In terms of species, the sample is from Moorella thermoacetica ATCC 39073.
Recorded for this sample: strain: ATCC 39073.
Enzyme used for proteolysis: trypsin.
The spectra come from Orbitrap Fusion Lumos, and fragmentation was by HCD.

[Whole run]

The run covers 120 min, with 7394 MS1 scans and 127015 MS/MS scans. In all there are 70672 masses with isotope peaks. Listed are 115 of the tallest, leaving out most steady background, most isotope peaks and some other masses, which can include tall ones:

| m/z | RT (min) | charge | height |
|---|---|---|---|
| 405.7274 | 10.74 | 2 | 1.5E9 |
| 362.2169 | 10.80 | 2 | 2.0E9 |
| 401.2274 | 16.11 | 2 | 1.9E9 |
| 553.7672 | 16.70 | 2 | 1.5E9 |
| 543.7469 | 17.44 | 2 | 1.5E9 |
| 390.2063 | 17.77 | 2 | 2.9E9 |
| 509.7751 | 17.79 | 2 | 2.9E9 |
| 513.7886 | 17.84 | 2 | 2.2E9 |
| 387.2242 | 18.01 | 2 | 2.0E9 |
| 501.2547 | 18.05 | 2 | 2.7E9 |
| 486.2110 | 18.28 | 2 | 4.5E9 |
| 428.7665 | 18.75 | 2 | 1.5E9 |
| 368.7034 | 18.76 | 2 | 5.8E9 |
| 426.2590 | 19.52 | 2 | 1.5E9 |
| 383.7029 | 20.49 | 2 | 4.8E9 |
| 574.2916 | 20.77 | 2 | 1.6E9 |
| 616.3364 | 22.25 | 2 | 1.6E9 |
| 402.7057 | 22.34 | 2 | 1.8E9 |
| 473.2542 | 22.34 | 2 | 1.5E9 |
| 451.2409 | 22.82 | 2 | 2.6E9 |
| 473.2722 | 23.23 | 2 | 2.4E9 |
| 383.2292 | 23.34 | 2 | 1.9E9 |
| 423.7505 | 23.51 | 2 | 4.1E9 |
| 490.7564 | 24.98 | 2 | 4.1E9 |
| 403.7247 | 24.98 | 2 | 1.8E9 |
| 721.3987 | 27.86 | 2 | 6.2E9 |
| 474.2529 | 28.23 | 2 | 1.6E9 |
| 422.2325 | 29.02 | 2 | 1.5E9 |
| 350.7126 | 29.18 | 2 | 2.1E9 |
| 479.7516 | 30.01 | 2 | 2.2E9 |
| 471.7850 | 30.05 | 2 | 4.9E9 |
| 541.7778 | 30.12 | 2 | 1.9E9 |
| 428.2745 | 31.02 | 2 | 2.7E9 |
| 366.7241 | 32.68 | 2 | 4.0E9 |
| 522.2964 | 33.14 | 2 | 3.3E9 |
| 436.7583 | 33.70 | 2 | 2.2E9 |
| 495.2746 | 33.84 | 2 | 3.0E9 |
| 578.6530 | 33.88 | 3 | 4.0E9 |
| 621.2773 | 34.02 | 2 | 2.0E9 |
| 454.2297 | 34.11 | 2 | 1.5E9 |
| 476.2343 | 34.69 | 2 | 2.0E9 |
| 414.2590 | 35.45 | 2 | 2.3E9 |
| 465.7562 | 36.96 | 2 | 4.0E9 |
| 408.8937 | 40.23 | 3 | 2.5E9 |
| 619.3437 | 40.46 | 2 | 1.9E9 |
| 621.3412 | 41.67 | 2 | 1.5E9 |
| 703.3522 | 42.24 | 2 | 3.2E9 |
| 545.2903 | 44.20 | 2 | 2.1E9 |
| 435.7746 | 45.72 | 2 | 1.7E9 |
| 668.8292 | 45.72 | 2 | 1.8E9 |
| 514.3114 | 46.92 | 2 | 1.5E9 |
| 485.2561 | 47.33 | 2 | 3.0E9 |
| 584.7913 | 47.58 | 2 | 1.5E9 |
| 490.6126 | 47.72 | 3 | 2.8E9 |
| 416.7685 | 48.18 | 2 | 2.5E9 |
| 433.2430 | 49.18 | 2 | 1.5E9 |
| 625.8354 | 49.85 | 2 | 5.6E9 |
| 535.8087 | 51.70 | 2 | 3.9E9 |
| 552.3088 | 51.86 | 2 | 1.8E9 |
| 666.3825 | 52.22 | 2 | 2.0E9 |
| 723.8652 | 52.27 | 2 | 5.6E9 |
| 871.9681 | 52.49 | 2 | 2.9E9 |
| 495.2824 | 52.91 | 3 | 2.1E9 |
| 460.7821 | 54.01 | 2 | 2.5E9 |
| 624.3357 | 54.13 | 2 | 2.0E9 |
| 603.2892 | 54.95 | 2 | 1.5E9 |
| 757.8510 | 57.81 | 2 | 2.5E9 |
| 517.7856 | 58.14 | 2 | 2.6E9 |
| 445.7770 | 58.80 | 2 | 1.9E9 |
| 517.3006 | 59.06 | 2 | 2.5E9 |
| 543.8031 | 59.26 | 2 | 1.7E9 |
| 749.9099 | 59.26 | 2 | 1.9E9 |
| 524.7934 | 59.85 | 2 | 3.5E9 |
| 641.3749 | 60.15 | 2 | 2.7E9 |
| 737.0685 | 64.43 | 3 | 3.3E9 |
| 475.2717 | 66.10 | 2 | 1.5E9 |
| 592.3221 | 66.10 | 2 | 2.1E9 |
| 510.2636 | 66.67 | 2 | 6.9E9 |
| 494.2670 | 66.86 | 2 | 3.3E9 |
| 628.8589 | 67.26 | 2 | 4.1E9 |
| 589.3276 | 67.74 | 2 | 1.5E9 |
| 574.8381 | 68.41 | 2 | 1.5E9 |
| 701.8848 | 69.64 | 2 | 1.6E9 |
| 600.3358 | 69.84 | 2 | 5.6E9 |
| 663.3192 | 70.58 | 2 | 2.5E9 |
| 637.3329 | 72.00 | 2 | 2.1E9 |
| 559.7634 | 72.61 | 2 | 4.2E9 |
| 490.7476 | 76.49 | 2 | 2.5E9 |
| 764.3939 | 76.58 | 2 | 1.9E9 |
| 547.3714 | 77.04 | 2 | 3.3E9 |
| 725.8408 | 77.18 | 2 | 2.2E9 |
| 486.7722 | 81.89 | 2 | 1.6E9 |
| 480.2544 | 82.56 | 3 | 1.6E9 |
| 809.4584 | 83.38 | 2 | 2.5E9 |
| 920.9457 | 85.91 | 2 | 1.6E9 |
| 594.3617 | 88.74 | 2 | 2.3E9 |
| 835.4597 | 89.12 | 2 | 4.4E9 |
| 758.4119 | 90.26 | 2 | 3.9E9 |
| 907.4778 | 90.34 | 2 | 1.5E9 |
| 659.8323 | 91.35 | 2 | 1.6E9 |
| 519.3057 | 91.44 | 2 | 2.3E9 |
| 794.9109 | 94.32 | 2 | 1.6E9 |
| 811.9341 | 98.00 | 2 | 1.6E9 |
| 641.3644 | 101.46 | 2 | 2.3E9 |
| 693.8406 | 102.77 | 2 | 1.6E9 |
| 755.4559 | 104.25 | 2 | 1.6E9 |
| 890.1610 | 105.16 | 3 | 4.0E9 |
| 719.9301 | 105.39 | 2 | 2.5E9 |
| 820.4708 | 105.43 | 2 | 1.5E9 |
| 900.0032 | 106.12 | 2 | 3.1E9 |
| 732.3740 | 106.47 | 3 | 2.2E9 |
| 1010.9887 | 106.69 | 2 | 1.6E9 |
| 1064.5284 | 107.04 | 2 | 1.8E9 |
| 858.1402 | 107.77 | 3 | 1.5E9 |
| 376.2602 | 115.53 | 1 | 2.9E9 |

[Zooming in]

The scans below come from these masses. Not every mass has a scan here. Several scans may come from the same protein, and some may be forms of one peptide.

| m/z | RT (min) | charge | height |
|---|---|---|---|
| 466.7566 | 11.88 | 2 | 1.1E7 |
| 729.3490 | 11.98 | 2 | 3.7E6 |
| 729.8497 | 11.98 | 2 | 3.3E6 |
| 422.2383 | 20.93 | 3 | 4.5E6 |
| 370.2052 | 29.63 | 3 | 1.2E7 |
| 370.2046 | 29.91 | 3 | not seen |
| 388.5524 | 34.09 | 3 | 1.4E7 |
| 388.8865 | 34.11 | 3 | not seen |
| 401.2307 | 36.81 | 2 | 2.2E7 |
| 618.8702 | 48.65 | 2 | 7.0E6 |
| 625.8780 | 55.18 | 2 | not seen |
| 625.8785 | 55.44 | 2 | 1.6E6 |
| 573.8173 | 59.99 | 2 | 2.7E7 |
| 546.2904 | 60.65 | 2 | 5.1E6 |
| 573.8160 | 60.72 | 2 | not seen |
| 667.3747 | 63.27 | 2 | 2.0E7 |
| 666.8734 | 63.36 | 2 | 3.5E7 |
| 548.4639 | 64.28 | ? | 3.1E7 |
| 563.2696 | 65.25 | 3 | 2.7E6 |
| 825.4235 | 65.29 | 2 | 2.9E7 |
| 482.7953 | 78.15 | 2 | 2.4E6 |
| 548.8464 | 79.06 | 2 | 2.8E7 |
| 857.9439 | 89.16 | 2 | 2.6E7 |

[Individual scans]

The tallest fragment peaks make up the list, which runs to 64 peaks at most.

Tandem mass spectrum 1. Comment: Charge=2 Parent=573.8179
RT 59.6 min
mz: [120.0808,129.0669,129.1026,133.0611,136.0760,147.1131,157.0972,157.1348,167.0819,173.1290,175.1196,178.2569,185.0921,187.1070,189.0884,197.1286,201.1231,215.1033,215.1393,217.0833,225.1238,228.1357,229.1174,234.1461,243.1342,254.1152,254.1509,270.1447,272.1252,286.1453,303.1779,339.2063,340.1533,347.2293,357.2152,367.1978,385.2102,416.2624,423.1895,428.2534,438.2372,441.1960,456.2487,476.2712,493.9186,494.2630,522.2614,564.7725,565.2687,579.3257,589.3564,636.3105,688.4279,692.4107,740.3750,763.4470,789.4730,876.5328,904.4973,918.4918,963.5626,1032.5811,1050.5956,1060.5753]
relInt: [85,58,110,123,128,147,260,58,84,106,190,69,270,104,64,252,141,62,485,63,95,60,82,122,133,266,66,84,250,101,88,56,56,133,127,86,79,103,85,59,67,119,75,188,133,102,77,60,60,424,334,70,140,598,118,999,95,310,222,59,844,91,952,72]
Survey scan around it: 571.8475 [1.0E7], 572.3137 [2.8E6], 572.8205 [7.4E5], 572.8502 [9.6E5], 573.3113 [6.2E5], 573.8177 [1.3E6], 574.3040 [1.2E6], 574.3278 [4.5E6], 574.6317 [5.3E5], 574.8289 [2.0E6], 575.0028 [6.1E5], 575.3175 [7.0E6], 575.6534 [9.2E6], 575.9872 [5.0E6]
Sequence: EIDTVIELSK
Confidence: 99%
Peaks accounted for:
ion	m/z
a2	215.1393
y5	589.3564
y8	904.4973
y4	476.2712
y1	147.1131
y6	688.4279
b2	243.1342
y3	347.2293
y2	234.1461
b4-H2O	441.1960
y1-H2O	129.1026
y7	789.4730
b2-H2O	225.1238
b3-H2O	340.1533

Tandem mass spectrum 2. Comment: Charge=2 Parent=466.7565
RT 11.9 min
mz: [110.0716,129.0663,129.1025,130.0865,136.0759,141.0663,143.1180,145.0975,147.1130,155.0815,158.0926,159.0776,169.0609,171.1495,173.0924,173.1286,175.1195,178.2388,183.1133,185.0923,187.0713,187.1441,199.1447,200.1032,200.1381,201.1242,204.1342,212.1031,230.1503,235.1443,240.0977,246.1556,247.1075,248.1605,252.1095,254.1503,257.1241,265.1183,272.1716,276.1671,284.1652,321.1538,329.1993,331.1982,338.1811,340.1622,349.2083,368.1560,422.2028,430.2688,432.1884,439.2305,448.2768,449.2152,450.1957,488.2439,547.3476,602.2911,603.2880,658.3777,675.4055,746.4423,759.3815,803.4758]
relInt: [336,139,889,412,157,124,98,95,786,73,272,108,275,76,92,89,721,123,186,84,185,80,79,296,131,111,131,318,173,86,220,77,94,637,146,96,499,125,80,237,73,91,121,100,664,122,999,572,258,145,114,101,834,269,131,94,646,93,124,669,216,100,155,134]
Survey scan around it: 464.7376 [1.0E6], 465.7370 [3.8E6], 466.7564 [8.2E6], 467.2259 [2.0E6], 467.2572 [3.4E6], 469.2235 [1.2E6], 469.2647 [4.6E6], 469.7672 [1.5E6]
Sequence: EGAQVVTTK
Confidence: 99%
Peaks accounted for:
ion	m/z
y3	349.2083
y1-H2O	129.1025
y4	448.2768
y1	147.1130
y6-NH3	658.3777
y5	547.3476
y2	248.1605
b4-H2O	368.1560
int(GAQ)	257.1241
y1-NH3	130.0865
int(AQ)	200.1032
b2-H2O	169.0609
b3-H2O	240.0977
y6	675.4055
int(VT-H2O)	183.1133
b2	187.0713
y2-H2O	230.1503
y4-H2O	430.2688
int(GA)	129.0663
y6-H2O++	329.1993
int(VT)	201.1242
a2	159.0776
y3-H2O	331.1982
y7	746.4423
int(VT-CO)	173.1286
int(VV)	199.1447
int(VV-CO)	171.1495

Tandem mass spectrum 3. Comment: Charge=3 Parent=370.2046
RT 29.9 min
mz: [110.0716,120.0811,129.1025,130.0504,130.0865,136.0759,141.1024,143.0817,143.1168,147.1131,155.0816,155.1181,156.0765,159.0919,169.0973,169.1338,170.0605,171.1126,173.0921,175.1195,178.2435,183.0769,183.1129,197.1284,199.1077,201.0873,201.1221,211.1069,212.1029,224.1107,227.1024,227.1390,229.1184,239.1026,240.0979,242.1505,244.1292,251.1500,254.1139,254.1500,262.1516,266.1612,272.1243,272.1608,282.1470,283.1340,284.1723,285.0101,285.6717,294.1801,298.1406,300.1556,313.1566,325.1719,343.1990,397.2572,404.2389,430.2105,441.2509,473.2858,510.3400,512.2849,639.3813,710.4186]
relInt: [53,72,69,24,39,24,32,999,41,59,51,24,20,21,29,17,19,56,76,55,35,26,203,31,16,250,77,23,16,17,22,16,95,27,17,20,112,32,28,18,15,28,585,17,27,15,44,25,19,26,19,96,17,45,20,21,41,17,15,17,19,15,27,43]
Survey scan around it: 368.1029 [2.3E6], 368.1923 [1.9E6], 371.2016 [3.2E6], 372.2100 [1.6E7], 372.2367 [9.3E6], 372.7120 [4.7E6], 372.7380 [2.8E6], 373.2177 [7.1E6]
Sequence: EATPAELLHK
Confidence: 99%
Peaks accounted for:
ion	m/z
b2	201.0873
a2	173.0921
y1-H2O	129.1025
y1	147.1131
Imm-H	110.0716
y2	284.1723
y6	710.4186
y7++	404.2389
y1-NH3	130.0865
y2-H2O	266.1612
y5	639.3813
b2-H2O	183.0769
y3	397.2572
y4	510.3400

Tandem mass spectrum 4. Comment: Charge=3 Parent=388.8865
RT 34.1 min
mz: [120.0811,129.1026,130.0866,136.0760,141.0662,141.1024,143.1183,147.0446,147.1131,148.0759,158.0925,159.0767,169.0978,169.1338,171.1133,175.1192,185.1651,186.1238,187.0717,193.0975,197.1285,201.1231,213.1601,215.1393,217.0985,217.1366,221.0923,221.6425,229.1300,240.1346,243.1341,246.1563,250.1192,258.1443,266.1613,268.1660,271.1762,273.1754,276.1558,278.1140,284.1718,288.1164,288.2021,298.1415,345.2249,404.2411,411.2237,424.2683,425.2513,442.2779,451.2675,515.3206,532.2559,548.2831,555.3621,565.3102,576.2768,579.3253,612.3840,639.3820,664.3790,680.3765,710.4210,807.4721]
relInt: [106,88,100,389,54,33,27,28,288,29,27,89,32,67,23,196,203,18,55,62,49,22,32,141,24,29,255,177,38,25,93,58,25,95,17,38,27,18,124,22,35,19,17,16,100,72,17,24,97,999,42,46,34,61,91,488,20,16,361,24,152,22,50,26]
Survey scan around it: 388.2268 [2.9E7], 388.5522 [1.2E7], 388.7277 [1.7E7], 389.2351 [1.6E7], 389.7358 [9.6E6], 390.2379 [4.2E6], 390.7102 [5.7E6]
Sequence: GEVAPAELLHK with an M+1 precursor
Confidence: 80%
Other possibilities: something unlisted (20%)
Peaks accounted for:
ion	m/z
y1	147.1131
y1-NH3	130.0866
a3	258.1443
a2	159.0767
y1-H2O	129.1026
y7++	404.2411
b2	187.0717
y6	710.4210
y2	284.1718
y7	807.4721
y5	639.3820
y2-H2O	266.1613

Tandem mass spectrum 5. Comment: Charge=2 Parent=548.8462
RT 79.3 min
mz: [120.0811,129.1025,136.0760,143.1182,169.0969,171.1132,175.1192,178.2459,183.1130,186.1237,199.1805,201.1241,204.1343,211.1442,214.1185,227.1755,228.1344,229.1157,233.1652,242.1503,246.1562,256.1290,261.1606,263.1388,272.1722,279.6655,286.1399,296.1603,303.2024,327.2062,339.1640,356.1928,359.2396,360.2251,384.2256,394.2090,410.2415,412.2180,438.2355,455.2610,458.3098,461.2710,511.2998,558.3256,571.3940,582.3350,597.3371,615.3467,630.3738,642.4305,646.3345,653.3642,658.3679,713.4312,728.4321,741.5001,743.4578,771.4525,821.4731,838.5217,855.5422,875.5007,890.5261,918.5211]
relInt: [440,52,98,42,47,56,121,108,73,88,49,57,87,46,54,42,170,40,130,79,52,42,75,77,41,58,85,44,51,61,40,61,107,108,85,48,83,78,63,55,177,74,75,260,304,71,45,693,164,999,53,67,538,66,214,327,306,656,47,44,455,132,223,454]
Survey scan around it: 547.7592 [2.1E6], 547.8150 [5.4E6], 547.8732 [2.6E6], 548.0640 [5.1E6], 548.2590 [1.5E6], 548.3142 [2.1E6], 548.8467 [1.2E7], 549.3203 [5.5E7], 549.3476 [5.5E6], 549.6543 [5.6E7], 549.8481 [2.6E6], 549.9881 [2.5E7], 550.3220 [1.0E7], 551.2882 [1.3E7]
Sequence: GALNVALVLAR
Confidence: 99%
Peaks accounted for:
ion	m/z
y6	642.4305
y8	855.5422
y7	741.5001
y5	571.3940
y4	458.3098
y1	175.1192
y3	359.2396
b3	242.1503
b5-NH3	438.2355
b4	356.1928
b5	455.2610
y2	246.1562
y8-NH3	838.5217
b4-NH3	339.1640
Apparently also in the isolation window: RPIGSFIFLGPTGVGK/3 at m/z 549.32, with y2 204.1343, y3 303.2024, y4 360.2251, y5 461.2710, b5 511.2998, y6 558.3256, y7 615.3467, b6 658.3679, y8 728.4321, b7 771.4525, y9 875.5007, b8 918.5211

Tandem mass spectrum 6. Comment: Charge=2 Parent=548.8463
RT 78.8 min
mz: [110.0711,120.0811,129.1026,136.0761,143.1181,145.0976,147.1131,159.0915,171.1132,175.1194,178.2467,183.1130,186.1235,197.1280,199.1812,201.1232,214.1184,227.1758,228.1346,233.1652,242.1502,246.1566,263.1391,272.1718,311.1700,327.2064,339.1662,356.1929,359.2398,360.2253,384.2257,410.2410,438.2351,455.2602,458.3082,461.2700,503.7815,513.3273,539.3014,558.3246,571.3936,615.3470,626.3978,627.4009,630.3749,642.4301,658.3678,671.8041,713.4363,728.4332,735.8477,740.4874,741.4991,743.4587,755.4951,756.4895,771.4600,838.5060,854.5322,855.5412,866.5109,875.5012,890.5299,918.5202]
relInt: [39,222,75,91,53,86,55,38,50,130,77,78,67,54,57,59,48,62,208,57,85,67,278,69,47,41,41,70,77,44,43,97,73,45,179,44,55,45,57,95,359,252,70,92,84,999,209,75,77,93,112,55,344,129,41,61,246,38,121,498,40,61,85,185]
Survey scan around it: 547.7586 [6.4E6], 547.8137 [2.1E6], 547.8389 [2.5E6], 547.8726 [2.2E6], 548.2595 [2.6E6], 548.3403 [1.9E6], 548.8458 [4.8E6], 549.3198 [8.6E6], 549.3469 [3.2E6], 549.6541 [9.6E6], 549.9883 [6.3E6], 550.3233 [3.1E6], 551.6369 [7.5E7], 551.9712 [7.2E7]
Same precursor as scan 5 and at about the same time. Shared peaks include scan 5's y1, y2, y3, y4, y5, y6, y7 and y8.
Sequence: GALNVALVLAR
Confidence: 99%
Peaks accounted for:
ion	m/z
y6	642.4301
y8	855.5412
y5	571.3936
y7	741.4991
int(LN)	228.1346
y4	458.3082
y1	175.1194
b3	242.1502
y3	359.2398
b5-NH3	438.2351
b4	356.1929
int(NV-CO)	186.1235
y2	246.1566
int(VA-CO)	143.1181
int(VA)	171.1132
int(NV)	214.1184
b5	455.2602
b4-NH3	339.1662
Apparently also in the isolation window: RPIGSFIFLGPTGVGK/3 at m/z 549.32, with y1 147.1131, y4 360.2253, y5 461.2700, y6 558.3246, y7 615.3470, b6 658.3678, y8 728.4332, y9 875.5012, b8 918.5202

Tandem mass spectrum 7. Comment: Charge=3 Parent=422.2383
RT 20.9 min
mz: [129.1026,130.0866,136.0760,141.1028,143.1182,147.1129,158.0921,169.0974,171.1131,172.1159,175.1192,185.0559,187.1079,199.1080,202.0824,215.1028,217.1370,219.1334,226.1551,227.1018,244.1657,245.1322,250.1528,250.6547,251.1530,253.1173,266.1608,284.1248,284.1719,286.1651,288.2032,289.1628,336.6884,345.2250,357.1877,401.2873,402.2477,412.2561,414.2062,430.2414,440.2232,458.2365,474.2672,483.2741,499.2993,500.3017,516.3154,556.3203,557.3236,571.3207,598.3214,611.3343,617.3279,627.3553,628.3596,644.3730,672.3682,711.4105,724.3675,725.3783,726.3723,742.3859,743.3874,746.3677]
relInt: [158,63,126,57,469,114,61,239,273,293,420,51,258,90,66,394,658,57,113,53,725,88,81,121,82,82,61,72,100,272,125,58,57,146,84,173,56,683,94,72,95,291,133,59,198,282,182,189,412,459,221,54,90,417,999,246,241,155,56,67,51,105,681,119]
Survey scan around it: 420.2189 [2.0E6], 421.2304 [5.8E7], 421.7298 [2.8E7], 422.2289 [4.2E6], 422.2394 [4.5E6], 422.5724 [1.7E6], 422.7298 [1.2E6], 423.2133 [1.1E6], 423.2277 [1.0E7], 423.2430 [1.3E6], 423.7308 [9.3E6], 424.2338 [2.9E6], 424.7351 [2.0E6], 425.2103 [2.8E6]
Relative to scan 3, the neutral mass is about 156.10 Da heavier. Shared peaks include scan 3's y1 and y2. Shifted by that mass: scan 3's b2 to 357.1877 (b3 here).
Sequence: REATPAELLHK
Confidence: 90%
Peaks accounted for:
ion	m/z
b4	458.2365
y1-H2O	129.1026
y1	147.1129
y2	284.1719
b4-H2O	440.2232
b3	357.1877
a4	430.2414
y1-NH3	130.0866
y2-H2O	266.1608
Apparently also in the isolation window: VDAGPLNR/2 at m/z 421.23, with y1 175.1192, b2 215.1028, y2 289.1628, y3 402.2477, y4 499.2993, y5 556.3203, y6 627.3553, y7 742.3859

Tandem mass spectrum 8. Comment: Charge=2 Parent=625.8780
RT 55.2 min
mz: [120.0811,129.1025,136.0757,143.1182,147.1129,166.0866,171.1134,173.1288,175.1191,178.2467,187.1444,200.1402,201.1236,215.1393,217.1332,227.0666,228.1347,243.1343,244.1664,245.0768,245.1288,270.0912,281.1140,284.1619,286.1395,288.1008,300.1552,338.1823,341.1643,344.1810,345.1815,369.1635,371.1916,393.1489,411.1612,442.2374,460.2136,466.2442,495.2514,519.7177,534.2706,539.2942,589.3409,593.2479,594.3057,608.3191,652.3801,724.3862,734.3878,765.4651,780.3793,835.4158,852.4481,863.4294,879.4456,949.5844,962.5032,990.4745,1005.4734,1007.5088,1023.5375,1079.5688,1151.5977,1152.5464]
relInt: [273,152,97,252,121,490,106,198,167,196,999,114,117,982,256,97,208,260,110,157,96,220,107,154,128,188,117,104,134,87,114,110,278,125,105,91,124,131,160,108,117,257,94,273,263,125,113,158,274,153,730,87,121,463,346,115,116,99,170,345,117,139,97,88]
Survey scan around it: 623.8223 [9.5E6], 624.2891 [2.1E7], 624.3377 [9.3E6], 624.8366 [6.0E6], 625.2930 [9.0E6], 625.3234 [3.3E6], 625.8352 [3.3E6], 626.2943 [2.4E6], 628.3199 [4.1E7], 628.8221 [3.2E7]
Sequence: STLALILPHTGK
Confidence: 90%
Peaks accounted for:
ion	m/z
y5	539.2942
b3-H2O	284.1619
y7	765.4651
y1-H2O	129.1025
y1	147.1129
y9	949.5844
y6	652.3801
y4	442.2374
Apparently also in the isolation window: LEQVWQQYR/2 at m/z 625.32, with y1 175.1191, b2 243.1343, y2 338.1823, b3 371.1916, y3 466.2442, y5 780.3793, y6 879.4456, y7 1007.5088

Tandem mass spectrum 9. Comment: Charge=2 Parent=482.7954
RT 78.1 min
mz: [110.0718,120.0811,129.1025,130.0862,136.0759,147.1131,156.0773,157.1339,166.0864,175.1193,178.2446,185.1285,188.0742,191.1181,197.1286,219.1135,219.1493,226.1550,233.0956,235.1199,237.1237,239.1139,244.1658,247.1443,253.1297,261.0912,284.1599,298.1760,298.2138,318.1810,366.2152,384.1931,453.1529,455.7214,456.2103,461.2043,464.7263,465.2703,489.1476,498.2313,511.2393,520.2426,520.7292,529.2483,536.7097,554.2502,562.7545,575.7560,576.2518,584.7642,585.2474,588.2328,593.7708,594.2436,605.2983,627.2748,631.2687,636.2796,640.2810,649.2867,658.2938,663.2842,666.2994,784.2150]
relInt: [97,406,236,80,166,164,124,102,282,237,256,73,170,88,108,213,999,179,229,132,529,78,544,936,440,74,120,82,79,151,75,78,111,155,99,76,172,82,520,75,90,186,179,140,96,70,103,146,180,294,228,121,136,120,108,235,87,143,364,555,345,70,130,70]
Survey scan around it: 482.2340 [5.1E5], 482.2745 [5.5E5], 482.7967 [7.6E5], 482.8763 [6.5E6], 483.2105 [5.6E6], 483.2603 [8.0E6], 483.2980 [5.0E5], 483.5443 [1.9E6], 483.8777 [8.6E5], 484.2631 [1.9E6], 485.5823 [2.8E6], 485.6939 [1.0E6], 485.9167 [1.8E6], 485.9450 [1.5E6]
Sequence: STLALILPH
Confidence: 30%
Other possibilities: something unlisted (70%)
Peaks accounted for:
ion	m/z
y2	253.1297
y2-H2O	235.1199
y1	156.0773
b3-H2O	284.1599
Imm-H	110.0718
y3	366.2152

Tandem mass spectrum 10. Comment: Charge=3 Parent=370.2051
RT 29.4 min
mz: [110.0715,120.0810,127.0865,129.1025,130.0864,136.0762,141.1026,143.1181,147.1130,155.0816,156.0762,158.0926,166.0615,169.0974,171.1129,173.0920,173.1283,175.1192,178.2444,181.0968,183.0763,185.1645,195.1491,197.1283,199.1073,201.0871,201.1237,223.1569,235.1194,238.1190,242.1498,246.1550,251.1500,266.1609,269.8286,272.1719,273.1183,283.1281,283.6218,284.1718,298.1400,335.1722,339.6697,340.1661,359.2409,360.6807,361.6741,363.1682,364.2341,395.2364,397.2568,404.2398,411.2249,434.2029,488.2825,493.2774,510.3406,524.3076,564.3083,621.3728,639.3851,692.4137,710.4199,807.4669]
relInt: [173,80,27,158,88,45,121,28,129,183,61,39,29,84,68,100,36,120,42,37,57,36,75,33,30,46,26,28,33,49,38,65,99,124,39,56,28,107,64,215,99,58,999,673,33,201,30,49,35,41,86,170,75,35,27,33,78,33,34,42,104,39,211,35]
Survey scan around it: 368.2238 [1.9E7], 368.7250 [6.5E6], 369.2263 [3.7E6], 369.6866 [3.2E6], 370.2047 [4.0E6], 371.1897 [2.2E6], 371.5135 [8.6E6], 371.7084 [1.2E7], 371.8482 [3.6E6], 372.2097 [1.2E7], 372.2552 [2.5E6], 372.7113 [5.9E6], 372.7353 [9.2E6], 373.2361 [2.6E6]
The same precursor as scan 3 and at about the same time. Shared peaks include scan 3's b2, y1, y2, y3, y4, y5, y6 and y7++.
Sequence: EATPAELLHK
Confidence: 99%
Peaks accounted for:
ion	m/z
y2	284.1718
y6	710.4199
Imm-H	110.0715
y7++	404.2398
y1-H2O	129.1025
y1	147.1130
y2-H2O	266.1609
y5	639.3851
a2	173.0920
int(PAE)	298.1400
y1-NH3	130.0864
y3	397.2568
y4	510.3406
int(PAEL)	411.2249
b2-H2O	183.0763
b2	201.0871
y5-H2O	621.3728
y7-H2O++	395.2364
y7+++	269.8286
y6-H2O	692.4137
int(LLH)	364.2341
y7	807.4669
int(PAELL)	524.3076
int(ELLH)	493.2774

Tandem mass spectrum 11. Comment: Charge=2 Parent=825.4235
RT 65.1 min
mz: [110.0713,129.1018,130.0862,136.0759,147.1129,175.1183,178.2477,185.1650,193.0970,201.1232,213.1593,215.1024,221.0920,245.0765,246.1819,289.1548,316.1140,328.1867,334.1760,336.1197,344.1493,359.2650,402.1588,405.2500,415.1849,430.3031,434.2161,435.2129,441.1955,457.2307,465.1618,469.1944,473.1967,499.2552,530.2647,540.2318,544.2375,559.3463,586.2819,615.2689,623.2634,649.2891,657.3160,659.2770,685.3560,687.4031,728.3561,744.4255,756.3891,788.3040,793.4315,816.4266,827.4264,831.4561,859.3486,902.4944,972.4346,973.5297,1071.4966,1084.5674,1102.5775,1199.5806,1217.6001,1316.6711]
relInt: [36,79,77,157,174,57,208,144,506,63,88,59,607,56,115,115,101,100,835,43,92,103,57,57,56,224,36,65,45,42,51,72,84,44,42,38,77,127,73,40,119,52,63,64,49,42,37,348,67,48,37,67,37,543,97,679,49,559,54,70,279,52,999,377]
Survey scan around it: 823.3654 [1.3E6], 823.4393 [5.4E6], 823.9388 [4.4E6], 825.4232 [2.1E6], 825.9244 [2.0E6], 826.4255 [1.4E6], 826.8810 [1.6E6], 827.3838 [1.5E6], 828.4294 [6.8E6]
Sequence: GYLVDEAASGQEALVK
Confidence: 99%
Peaks accounted for:
ion	m/z
y12	1217.6001
b3	334.1760
y9	902.4944
b2	221.0920
y10	973.5297
y8	831.4561
a2	193.0970
y13	1316.6711
y7	744.4255
y11	1102.5775
y4	430.3031
y1	147.1129
Imm-Y	136.0759
int(LV-CO)	185.1650
y5	559.3463
y2	246.1819
y3	359.2650
int(DEA)	316.1140
int(LVD)	328.1867
int(LV)	213.1593
y1-H2O	129.1018
y1-NH3	130.0862
y11-H2O	1084.5674
int(VD)	215.1024
int(SGQE)	402.1588
int(VDEA)	415.1849
int(DE)	245.0765
y12-H2O	1199.5806
b5-H2O	530.2647
y6	687.4031
int(LVDE)	457.2307

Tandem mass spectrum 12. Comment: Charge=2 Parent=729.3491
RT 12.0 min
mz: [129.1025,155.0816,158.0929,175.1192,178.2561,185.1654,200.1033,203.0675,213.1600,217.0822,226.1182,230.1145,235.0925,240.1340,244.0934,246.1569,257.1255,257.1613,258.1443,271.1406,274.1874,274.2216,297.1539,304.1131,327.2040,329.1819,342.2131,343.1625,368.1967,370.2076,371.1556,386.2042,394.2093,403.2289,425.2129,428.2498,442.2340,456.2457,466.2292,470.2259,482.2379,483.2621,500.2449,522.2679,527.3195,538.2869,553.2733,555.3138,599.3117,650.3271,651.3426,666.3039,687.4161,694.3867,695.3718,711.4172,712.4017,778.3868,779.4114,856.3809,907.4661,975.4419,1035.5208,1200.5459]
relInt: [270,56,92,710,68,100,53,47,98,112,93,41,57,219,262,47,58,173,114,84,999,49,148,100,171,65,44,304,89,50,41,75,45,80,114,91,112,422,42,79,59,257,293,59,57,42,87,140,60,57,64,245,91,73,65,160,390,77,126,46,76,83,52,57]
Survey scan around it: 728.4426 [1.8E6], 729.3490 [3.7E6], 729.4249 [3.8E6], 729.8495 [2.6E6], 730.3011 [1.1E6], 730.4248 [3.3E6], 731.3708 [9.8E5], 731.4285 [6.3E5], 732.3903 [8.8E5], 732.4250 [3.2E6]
Sequence: KEPGAPAQQQTSDT
Confidence: 99%
Peaks accounted for:
ion	m/z
b5	483.2621
b2-H2O	240.1340
a3	327.2040
b8	779.4114
b2	258.1443
y2-H2O	217.0822
y3-H2O	304.1131
y9	975.4419
b9	907.4661
b7	651.3426
y12	1200.5459
y2	235.0925
b10	1035.5208
b4-H2O	394.2093
b5-NH3	466.2292

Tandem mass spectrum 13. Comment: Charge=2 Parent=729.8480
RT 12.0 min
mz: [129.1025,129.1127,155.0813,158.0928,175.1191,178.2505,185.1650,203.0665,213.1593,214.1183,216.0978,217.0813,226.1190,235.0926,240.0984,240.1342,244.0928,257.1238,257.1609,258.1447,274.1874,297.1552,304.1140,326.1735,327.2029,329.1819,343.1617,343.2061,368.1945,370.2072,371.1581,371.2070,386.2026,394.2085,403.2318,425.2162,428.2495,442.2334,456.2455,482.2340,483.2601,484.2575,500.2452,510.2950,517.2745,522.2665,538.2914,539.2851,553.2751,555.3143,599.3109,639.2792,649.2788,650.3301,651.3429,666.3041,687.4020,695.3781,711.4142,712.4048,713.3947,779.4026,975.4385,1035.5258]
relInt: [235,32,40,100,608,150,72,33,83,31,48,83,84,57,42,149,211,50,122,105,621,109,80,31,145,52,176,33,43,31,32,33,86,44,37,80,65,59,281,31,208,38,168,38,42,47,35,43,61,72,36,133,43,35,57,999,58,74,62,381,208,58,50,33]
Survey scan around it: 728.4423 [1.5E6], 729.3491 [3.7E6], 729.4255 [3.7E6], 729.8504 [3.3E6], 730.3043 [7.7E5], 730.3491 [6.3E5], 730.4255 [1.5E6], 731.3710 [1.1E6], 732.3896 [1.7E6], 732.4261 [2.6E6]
Sequence: KEPGAPAQQQTSDT with an M+1 precursor
Confidence: 85%
Other possibilities: something unlisted (15%)
Peaks accounted for:
ion	m/z
b5	483.2601
b2-H2O	240.1342
a3	327.2029
b2	258.1447
y2-H2O	217.0813
y3-H2O	304.1140
b8	779.4026
b7	651.3429
y2	235.0926
y9	975.4385
b4-H2O	394.2085
b10	1035.5258
b7++	326.1735

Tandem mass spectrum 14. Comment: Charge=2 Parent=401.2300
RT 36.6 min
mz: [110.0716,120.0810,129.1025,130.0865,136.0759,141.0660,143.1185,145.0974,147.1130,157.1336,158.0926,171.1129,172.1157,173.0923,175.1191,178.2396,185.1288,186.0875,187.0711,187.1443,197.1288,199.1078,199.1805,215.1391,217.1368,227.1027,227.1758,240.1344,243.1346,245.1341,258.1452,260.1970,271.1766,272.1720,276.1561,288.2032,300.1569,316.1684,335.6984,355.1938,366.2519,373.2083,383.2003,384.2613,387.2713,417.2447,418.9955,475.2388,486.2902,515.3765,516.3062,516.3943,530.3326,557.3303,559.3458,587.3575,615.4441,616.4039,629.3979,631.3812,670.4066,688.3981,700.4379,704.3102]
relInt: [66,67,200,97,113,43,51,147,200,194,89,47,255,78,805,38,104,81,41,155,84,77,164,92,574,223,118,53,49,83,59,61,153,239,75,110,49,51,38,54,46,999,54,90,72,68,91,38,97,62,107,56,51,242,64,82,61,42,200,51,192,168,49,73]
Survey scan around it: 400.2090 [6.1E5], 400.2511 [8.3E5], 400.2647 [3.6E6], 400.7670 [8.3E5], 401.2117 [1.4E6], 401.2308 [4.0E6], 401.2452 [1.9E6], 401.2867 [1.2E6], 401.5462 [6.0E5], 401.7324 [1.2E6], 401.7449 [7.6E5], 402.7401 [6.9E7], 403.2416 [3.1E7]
Sequence: MLALPEK
Confidence: 99%
Peaks accounted for:
ion	m/z
y3	373.2083
a2	217.1368
y5	557.3303
y1	147.1130
y1-H2O	129.1025
y6	670.4066
y1-NH3	130.0865
y4	486.2902
b2	245.1341
y2	276.1561
y2-H2O	258.1452
y3-H2O	355.1938
b3	316.1684

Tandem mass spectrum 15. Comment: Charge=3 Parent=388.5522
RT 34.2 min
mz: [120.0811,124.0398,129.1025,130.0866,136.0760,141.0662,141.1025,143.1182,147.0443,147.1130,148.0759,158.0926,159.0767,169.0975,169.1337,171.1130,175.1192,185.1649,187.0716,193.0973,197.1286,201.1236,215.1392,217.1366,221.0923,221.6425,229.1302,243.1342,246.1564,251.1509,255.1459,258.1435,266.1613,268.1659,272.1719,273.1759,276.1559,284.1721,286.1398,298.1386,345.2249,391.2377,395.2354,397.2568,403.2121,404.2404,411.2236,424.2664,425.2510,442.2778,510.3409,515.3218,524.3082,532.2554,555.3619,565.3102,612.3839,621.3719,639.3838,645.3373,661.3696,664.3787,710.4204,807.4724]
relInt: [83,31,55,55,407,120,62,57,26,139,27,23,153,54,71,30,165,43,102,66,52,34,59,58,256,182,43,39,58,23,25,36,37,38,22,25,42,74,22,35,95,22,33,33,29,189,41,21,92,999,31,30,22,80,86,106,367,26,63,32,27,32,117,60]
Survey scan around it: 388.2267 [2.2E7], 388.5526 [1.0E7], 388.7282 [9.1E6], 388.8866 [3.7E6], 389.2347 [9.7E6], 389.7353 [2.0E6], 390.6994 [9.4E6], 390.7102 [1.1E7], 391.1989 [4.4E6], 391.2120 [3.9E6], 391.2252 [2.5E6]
Sequence: GEVAPAELLHK
Confidence: 99%
Peaks accounted for:
ion	m/z
y7++	404.2404
a2	159.0767
y1	147.1130
y6	710.4204
b2	187.0716
y2	284.1721
y5	639.3838
y7	807.4724
y1-NH3	130.0866
y1-H2O	129.1025
int(PAEL)	411.2236
int(VAP)	268.1659
y2-H2O	266.1613
a3	258.1435
int(PAE)	298.1386
y3	397.2568
y7-H2O++	395.2354
y4	510.3409
int(PAELLH)	661.3696
y5-H2O	621.3719
b3	286.1398
int(PAELL)	524.3082
Apparently also in the isolation window: YGLPVAR/2 at m/z 388.23, with y1 175.1192, b2 221.0923, y2 246.1564, y3 345.2249, y4 442.2778, y5 555.3619, y6 612.3839

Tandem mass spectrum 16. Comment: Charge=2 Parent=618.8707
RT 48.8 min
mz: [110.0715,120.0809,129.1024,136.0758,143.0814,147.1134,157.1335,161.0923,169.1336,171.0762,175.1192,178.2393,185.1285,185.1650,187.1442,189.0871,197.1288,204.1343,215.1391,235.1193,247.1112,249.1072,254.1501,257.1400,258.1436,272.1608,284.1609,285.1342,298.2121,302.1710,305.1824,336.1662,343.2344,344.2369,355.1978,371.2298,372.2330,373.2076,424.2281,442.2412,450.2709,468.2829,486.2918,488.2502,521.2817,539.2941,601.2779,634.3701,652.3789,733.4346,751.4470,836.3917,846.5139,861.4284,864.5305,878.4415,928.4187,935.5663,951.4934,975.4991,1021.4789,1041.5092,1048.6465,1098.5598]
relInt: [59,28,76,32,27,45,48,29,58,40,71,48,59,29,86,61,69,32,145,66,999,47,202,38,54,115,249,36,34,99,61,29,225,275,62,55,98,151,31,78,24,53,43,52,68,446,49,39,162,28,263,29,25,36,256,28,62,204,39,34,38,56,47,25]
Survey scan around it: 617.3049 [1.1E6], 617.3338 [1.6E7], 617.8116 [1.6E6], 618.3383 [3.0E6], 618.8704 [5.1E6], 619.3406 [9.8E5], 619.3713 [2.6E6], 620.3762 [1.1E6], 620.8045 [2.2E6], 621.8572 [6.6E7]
Sequence: STLALVLPHTGK
Confidence: 99%
Peaks accounted for:
ion	m/z
y5	539.2941
y7	751.4470
y8	864.5305
b3-H2O	284.1609
y9	935.5663
y6	652.3789
b4	373.2076
int(TL)	215.1391
b3	302.1710
int(TL-CO)	187.1442
y4	442.2412
y1-H2O	129.1024
int(TL-H2O)	197.1288
y5-H2O	521.2817
int(PH)	235.1193
b4-H2O	355.1978
y3	305.1824
b2	189.0871
int(LA)	185.1285
Imm-H	110.0715
y9++	468.2829
int(LA-CO)	157.1335
y10	1048.6465
y1	147.1134
b5	486.2918
b2-H2O	171.0762
y6-H2O	634.3701
int(LAL)	298.2121
y2	204.1343
y4-H2O	424.2281
a2	161.0923
int(PHT)	336.1662
y7-H2O	733.4346
y8-H2O	846.5139

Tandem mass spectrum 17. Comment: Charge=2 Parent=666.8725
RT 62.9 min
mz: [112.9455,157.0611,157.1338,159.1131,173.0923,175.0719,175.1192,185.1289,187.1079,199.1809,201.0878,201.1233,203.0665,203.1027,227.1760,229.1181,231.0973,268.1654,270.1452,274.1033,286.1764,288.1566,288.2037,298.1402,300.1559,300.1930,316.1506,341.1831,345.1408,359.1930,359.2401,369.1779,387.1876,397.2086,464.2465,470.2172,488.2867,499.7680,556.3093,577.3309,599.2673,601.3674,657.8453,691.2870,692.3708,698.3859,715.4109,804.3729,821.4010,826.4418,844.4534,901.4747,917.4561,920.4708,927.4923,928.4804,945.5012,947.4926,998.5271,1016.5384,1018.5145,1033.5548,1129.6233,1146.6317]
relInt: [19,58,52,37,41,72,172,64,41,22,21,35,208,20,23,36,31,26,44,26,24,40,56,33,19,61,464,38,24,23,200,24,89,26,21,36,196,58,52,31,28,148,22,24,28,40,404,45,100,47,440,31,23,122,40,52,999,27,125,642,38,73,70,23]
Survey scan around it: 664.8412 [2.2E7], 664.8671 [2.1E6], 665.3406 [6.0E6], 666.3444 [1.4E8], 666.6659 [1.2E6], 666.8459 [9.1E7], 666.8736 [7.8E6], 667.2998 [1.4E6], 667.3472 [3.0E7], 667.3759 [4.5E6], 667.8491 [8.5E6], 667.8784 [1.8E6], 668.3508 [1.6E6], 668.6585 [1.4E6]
Sequence: SVLLVEDSTLTR
Confidence: 98%
Peaks accounted for:
ion	m/z
y1	175.1192
y8	920.4708
y7	821.4010
y9	1033.5548
b3	300.1930
y7-NH3	804.3729
b2	187.1079
a2	159.1131
y5	577.3309
y10	1146.6317
Apparently also in the isolation window: SDLATENLEALR/2 at m/z 666.34, with b2 203.0665, y2 288.2037, b3 316.1506, y3 359.2401, b4 387.1876, y4 488.2867, y5 601.3674, y6 715.4109, y7 844.4534, y8 945.5012, y9 1016.5384, y10 1129.6233

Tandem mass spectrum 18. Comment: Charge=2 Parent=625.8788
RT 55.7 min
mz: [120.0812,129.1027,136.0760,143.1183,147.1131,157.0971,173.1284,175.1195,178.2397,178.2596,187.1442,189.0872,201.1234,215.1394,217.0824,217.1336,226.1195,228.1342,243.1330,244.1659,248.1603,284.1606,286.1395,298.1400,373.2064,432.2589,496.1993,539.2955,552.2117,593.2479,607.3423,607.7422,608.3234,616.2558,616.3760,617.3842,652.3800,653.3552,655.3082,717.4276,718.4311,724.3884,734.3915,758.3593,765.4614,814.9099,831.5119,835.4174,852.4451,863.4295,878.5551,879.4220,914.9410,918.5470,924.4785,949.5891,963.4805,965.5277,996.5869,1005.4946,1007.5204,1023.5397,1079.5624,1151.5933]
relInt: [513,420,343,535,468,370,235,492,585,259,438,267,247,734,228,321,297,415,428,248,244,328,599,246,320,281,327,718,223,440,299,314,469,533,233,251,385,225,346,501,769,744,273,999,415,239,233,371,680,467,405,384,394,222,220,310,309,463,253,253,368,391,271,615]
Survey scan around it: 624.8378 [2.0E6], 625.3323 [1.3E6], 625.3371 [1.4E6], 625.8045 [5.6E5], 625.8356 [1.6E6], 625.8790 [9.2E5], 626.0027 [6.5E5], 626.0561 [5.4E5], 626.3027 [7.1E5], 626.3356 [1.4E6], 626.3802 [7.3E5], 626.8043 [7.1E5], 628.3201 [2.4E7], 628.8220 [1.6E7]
The same precursor as scan 8. The peaks in common include scan 8's y1, y5, y6, y7 and y9.
Sequence: STLALILPHTGK
Confidence: 90%
Peaks accounted for:
ion	m/z
y5	539.2955
y1	147.1131
y1-H2O	129.1027
y7	765.4614
y8	878.5551
y6	652.3800
b3-H2O	284.1606
b4	373.2064
y9	949.5891
b2	189.0872
Apparently also in the isolation window: VGELQAEYLTK/2 at m/z 625.84, with b2 157.0971, y2 248.1603, b3 286.1395, y5 653.3552, y6 724.3884, y7 852.4451, y8 965.5277, y10 1151.5933

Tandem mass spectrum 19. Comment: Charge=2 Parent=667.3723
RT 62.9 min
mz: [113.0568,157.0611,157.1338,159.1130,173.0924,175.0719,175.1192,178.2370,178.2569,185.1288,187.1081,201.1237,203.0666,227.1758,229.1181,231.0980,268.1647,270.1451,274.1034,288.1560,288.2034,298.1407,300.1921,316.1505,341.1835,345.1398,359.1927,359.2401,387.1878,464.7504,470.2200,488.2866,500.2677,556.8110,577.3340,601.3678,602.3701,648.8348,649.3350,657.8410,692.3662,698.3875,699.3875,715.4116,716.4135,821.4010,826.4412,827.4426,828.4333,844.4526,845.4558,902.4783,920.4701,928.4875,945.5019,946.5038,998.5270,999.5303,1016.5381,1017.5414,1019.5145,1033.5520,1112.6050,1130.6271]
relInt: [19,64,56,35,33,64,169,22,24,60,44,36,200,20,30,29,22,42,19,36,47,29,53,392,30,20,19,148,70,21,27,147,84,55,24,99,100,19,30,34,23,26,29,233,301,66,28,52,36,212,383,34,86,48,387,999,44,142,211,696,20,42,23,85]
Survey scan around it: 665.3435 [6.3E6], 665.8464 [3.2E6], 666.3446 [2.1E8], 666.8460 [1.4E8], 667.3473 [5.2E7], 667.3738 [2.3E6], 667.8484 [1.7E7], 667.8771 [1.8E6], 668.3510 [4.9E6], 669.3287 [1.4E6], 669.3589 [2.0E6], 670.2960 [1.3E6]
Sequence: SVLLVEDSTLTR with an M+1 precursor
Confidence: 70%
Other possibilities: something unlisted (30%)
Peaks accounted for:
ion	m/z
y1	175.1192
y8	920.4701
y7	821.4010
b3	300.1921
b2	187.1081
y9	1033.5520
a2	159.1130
y5	577.3340

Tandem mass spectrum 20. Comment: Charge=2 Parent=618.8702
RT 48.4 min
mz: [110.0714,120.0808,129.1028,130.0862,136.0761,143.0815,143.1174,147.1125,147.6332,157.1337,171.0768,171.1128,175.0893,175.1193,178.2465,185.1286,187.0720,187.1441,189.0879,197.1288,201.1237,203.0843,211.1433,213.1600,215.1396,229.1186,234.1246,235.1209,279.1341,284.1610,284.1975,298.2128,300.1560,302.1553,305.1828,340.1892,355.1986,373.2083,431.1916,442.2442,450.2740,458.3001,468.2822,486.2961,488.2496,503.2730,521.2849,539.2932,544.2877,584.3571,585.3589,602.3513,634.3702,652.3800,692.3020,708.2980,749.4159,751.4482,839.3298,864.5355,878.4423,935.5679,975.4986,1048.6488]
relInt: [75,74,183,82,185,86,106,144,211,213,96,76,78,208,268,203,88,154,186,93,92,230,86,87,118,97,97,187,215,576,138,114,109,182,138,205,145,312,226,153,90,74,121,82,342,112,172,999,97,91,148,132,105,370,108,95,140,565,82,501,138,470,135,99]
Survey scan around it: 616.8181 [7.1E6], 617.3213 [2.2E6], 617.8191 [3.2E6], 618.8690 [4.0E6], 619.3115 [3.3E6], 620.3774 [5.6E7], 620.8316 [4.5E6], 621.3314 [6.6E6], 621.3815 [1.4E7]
The same precursor as scan 16 and at about the same time. The peaks in common include that scan's y4, y5, y6, y7, y8, y9, y9++ and y10.
Sequence: STLALVLPHTGK
Confidence: 99%
Peaks accounted for:
ion	m/z
y5	539.2932
b3-H2O	284.1610
y7	751.4482
y8	864.5355
y9	935.5679
y6	652.3800
b4	373.2083
int(LA-CO)	157.1337
int(LA)	185.1286
int(PH)	235.1209
b2	189.0879
y1-H2O	129.1028
y5-H2O	521.2849
int(TL-CO)	187.1441
y4	442.2442
b6	585.3589
b4-H2O	355.1986
y1	147.1125
int(ALV)	284.1975
y3	305.1828
y9++	468.2822
int(TL)	215.1396
int(LAL)	298.2128
y6-H2O	634.3702
y10	1048.6488
b2-H2O	171.0768
int(TL-H2O)	197.1288
int(LV)	213.1600
int(LP)	211.1433
b5	486.2961
y1-NH3	130.0862
Imm-H	110.0714
a5	458.3001

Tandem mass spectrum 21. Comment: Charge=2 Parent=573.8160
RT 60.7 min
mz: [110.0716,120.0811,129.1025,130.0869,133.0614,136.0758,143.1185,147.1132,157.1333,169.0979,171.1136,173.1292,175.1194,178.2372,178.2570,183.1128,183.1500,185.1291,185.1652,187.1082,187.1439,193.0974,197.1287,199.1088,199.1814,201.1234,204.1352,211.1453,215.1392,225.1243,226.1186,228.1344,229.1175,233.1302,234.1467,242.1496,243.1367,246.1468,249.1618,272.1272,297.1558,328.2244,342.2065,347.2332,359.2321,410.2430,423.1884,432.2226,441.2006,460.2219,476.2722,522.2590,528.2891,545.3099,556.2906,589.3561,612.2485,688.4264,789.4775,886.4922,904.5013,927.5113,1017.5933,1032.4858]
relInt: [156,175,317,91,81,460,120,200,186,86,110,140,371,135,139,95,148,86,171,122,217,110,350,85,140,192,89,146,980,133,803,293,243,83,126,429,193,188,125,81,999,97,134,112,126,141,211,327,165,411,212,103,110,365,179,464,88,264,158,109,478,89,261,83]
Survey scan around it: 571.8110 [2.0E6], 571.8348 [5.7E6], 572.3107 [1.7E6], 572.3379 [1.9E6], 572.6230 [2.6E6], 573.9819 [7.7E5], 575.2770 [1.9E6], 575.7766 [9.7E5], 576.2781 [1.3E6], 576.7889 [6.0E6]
Same precursor as scan 1. Shared peaks include that scan's y1, y2, y3, y4, y5, y6, y7 and y8.
Sequence: EIDTVIELSK
Confidence: 99%
Peaks accounted for:
ion	m/z
a2	215.1392
y8	904.5013
y5	589.3561
y1-H2O	129.1025
y6	688.4264
y9	1017.5933
y4	476.2722
y1	147.1132
b2	243.1367
b4-H2O	441.2006
y7	789.4775
int(VIE)	342.2065
b2-H2O	225.1243
y2	234.1467
y3	347.2332
y8-H2O	886.4922
y1-NH3	130.0869

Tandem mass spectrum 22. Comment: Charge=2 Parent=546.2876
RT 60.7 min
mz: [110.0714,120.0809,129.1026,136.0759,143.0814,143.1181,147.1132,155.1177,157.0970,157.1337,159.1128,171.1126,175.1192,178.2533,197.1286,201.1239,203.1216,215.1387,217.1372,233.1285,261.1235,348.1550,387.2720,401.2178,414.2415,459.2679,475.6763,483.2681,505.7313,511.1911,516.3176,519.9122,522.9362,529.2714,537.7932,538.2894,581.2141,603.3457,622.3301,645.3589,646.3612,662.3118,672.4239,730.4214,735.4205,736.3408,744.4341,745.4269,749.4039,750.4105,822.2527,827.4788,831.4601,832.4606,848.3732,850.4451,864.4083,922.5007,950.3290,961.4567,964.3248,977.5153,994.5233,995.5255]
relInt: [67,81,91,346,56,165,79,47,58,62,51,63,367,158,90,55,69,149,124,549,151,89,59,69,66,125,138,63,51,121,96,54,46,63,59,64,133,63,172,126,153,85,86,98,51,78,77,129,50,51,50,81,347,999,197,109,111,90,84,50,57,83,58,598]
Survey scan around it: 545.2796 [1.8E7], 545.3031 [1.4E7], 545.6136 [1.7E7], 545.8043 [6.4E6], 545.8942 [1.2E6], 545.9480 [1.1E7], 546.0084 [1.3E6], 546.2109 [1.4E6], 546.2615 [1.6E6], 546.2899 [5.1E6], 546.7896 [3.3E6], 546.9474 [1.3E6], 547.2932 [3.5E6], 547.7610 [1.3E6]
Sequence: PYSVEELVR
Confidence: 99%
Peaks accounted for:
ion	m/z
a2	233.1285
y1	175.1192
y7	831.4601
Imm-Y	136.0759
b2	261.1235
y5	645.3589
y4	516.3176
b3	348.1550
y6	744.4341
y3	387.2720
y8	994.5233

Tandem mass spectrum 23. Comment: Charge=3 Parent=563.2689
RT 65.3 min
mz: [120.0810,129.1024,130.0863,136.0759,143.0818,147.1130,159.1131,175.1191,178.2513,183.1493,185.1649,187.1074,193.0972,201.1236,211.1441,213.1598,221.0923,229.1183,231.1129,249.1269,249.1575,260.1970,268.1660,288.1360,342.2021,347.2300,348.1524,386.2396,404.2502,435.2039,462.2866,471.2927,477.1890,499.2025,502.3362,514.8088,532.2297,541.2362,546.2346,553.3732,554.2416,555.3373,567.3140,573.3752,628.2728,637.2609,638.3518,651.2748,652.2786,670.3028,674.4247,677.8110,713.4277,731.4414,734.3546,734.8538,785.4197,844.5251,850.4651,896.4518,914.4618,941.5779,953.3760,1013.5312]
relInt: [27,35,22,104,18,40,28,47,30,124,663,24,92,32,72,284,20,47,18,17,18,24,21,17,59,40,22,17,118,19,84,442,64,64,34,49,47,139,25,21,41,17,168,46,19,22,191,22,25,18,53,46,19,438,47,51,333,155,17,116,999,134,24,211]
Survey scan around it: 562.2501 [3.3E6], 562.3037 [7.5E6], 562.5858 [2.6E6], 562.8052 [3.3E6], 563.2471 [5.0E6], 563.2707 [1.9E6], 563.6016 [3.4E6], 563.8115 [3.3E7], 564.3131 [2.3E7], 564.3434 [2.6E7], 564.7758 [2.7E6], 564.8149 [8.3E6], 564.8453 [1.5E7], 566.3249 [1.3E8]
Sequence: no confident match

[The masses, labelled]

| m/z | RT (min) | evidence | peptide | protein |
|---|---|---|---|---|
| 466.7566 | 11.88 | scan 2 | EGAQVVTTK | a variant or close relative of Stage 0 sporulation protein A homolog (Q2RKM8) |
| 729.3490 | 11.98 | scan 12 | KEPGAPAQQQTSDT | a variant or close relative of Stage 0 sporulation protein A homolog (Q2RKM8) |
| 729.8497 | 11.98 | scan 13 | KEPGAPAQQQTSDT with an M+1 precursor | a variant or close relative of Stage 0 sporulation protein A homolog (Q2RKM8) |
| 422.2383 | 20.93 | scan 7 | REATPAELLHK | Stage 0 sporulation protein A homolog (Q2RKM8) |
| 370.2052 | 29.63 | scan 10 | EATPAELLHK | Stage 0 sporulation protein A homolog (Q2RKM8) |
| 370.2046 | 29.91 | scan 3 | EATPAELLHK | Stage 0 sporulation protein A homolog (Q2RKM8) |
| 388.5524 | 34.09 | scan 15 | GEVAPAELLHK | a variant or close relative of Stage 0 sporulation protein A homolog (Q2RKM8) |
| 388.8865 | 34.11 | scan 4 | GEVAPAELLHK with an M+1 precursor (uncertain) | a variant or close relative of Stage 0 sporulation protein A homolog (Q2RKM8), if the peptide is right |
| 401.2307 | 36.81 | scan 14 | MLALPEK | Stage 0 sporulation protein A homolog (Q2RKM8) |
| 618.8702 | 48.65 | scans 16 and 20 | STLALVLPHTGK | Stage 0 sporulation protein A homolog (Q2RKM8) |
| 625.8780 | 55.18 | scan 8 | STLALILPHTGK | a variant or close relative of Stage 0 sporulation protein A homolog (Q2RKM8) |
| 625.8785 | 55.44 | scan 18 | STLALILPHTGK | a variant or close relative of Stage 0 sporulation protein A homolog (Q2RKM8) |
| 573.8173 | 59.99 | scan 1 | EIDTVIELSK | Stage 0 sporulation protein A homolog (Q2RKM8) |
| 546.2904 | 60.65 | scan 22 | PYSVEELVR | Stage 0 sporulation protein A homolog (Q2RKM8) |
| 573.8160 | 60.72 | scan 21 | EIDTVIELSK | Stage 0 sporulation protein A homolog (Q2RKM8) |
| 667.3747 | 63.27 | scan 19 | SVLLVEDSTLTR with an M+1 precursor (uncertain) | Stage 0 sporulation protein A homolog (Q2RKM8), if the peptide is right |
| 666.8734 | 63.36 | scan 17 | SVLLVEDSTLTR | Stage 0 sporulation protein A homolog (Q2RKM8) |
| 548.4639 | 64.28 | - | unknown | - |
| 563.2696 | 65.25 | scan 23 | unknown | - |
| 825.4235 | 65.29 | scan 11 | GYLVDEAASGQEALVK | Stage 0 sporulation protein A homolog (Q2RKM8) |
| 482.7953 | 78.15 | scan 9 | STLALILPH (only a guess) | a variant or close relative of Stage 0 sporulation protein A homolog (Q2RKM8), if the peptide is right |
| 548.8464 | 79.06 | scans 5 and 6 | GALNVALVLAR | Stage 0 sporulation protein A homolog (Q2RKM8) |
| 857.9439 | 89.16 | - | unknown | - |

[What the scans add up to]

- Scans 1, 2, 3, 5, 6, 7, 8, 10, 11, 12, 13, 14, 15, 16, 17, 18, 20, 21 and 22: 13 peptides of Stage 0 sporulation protein A homolog (Moth_0692, Q2RKM8) or of its close relatives. Scans 4, 9 and 19 may belong here too.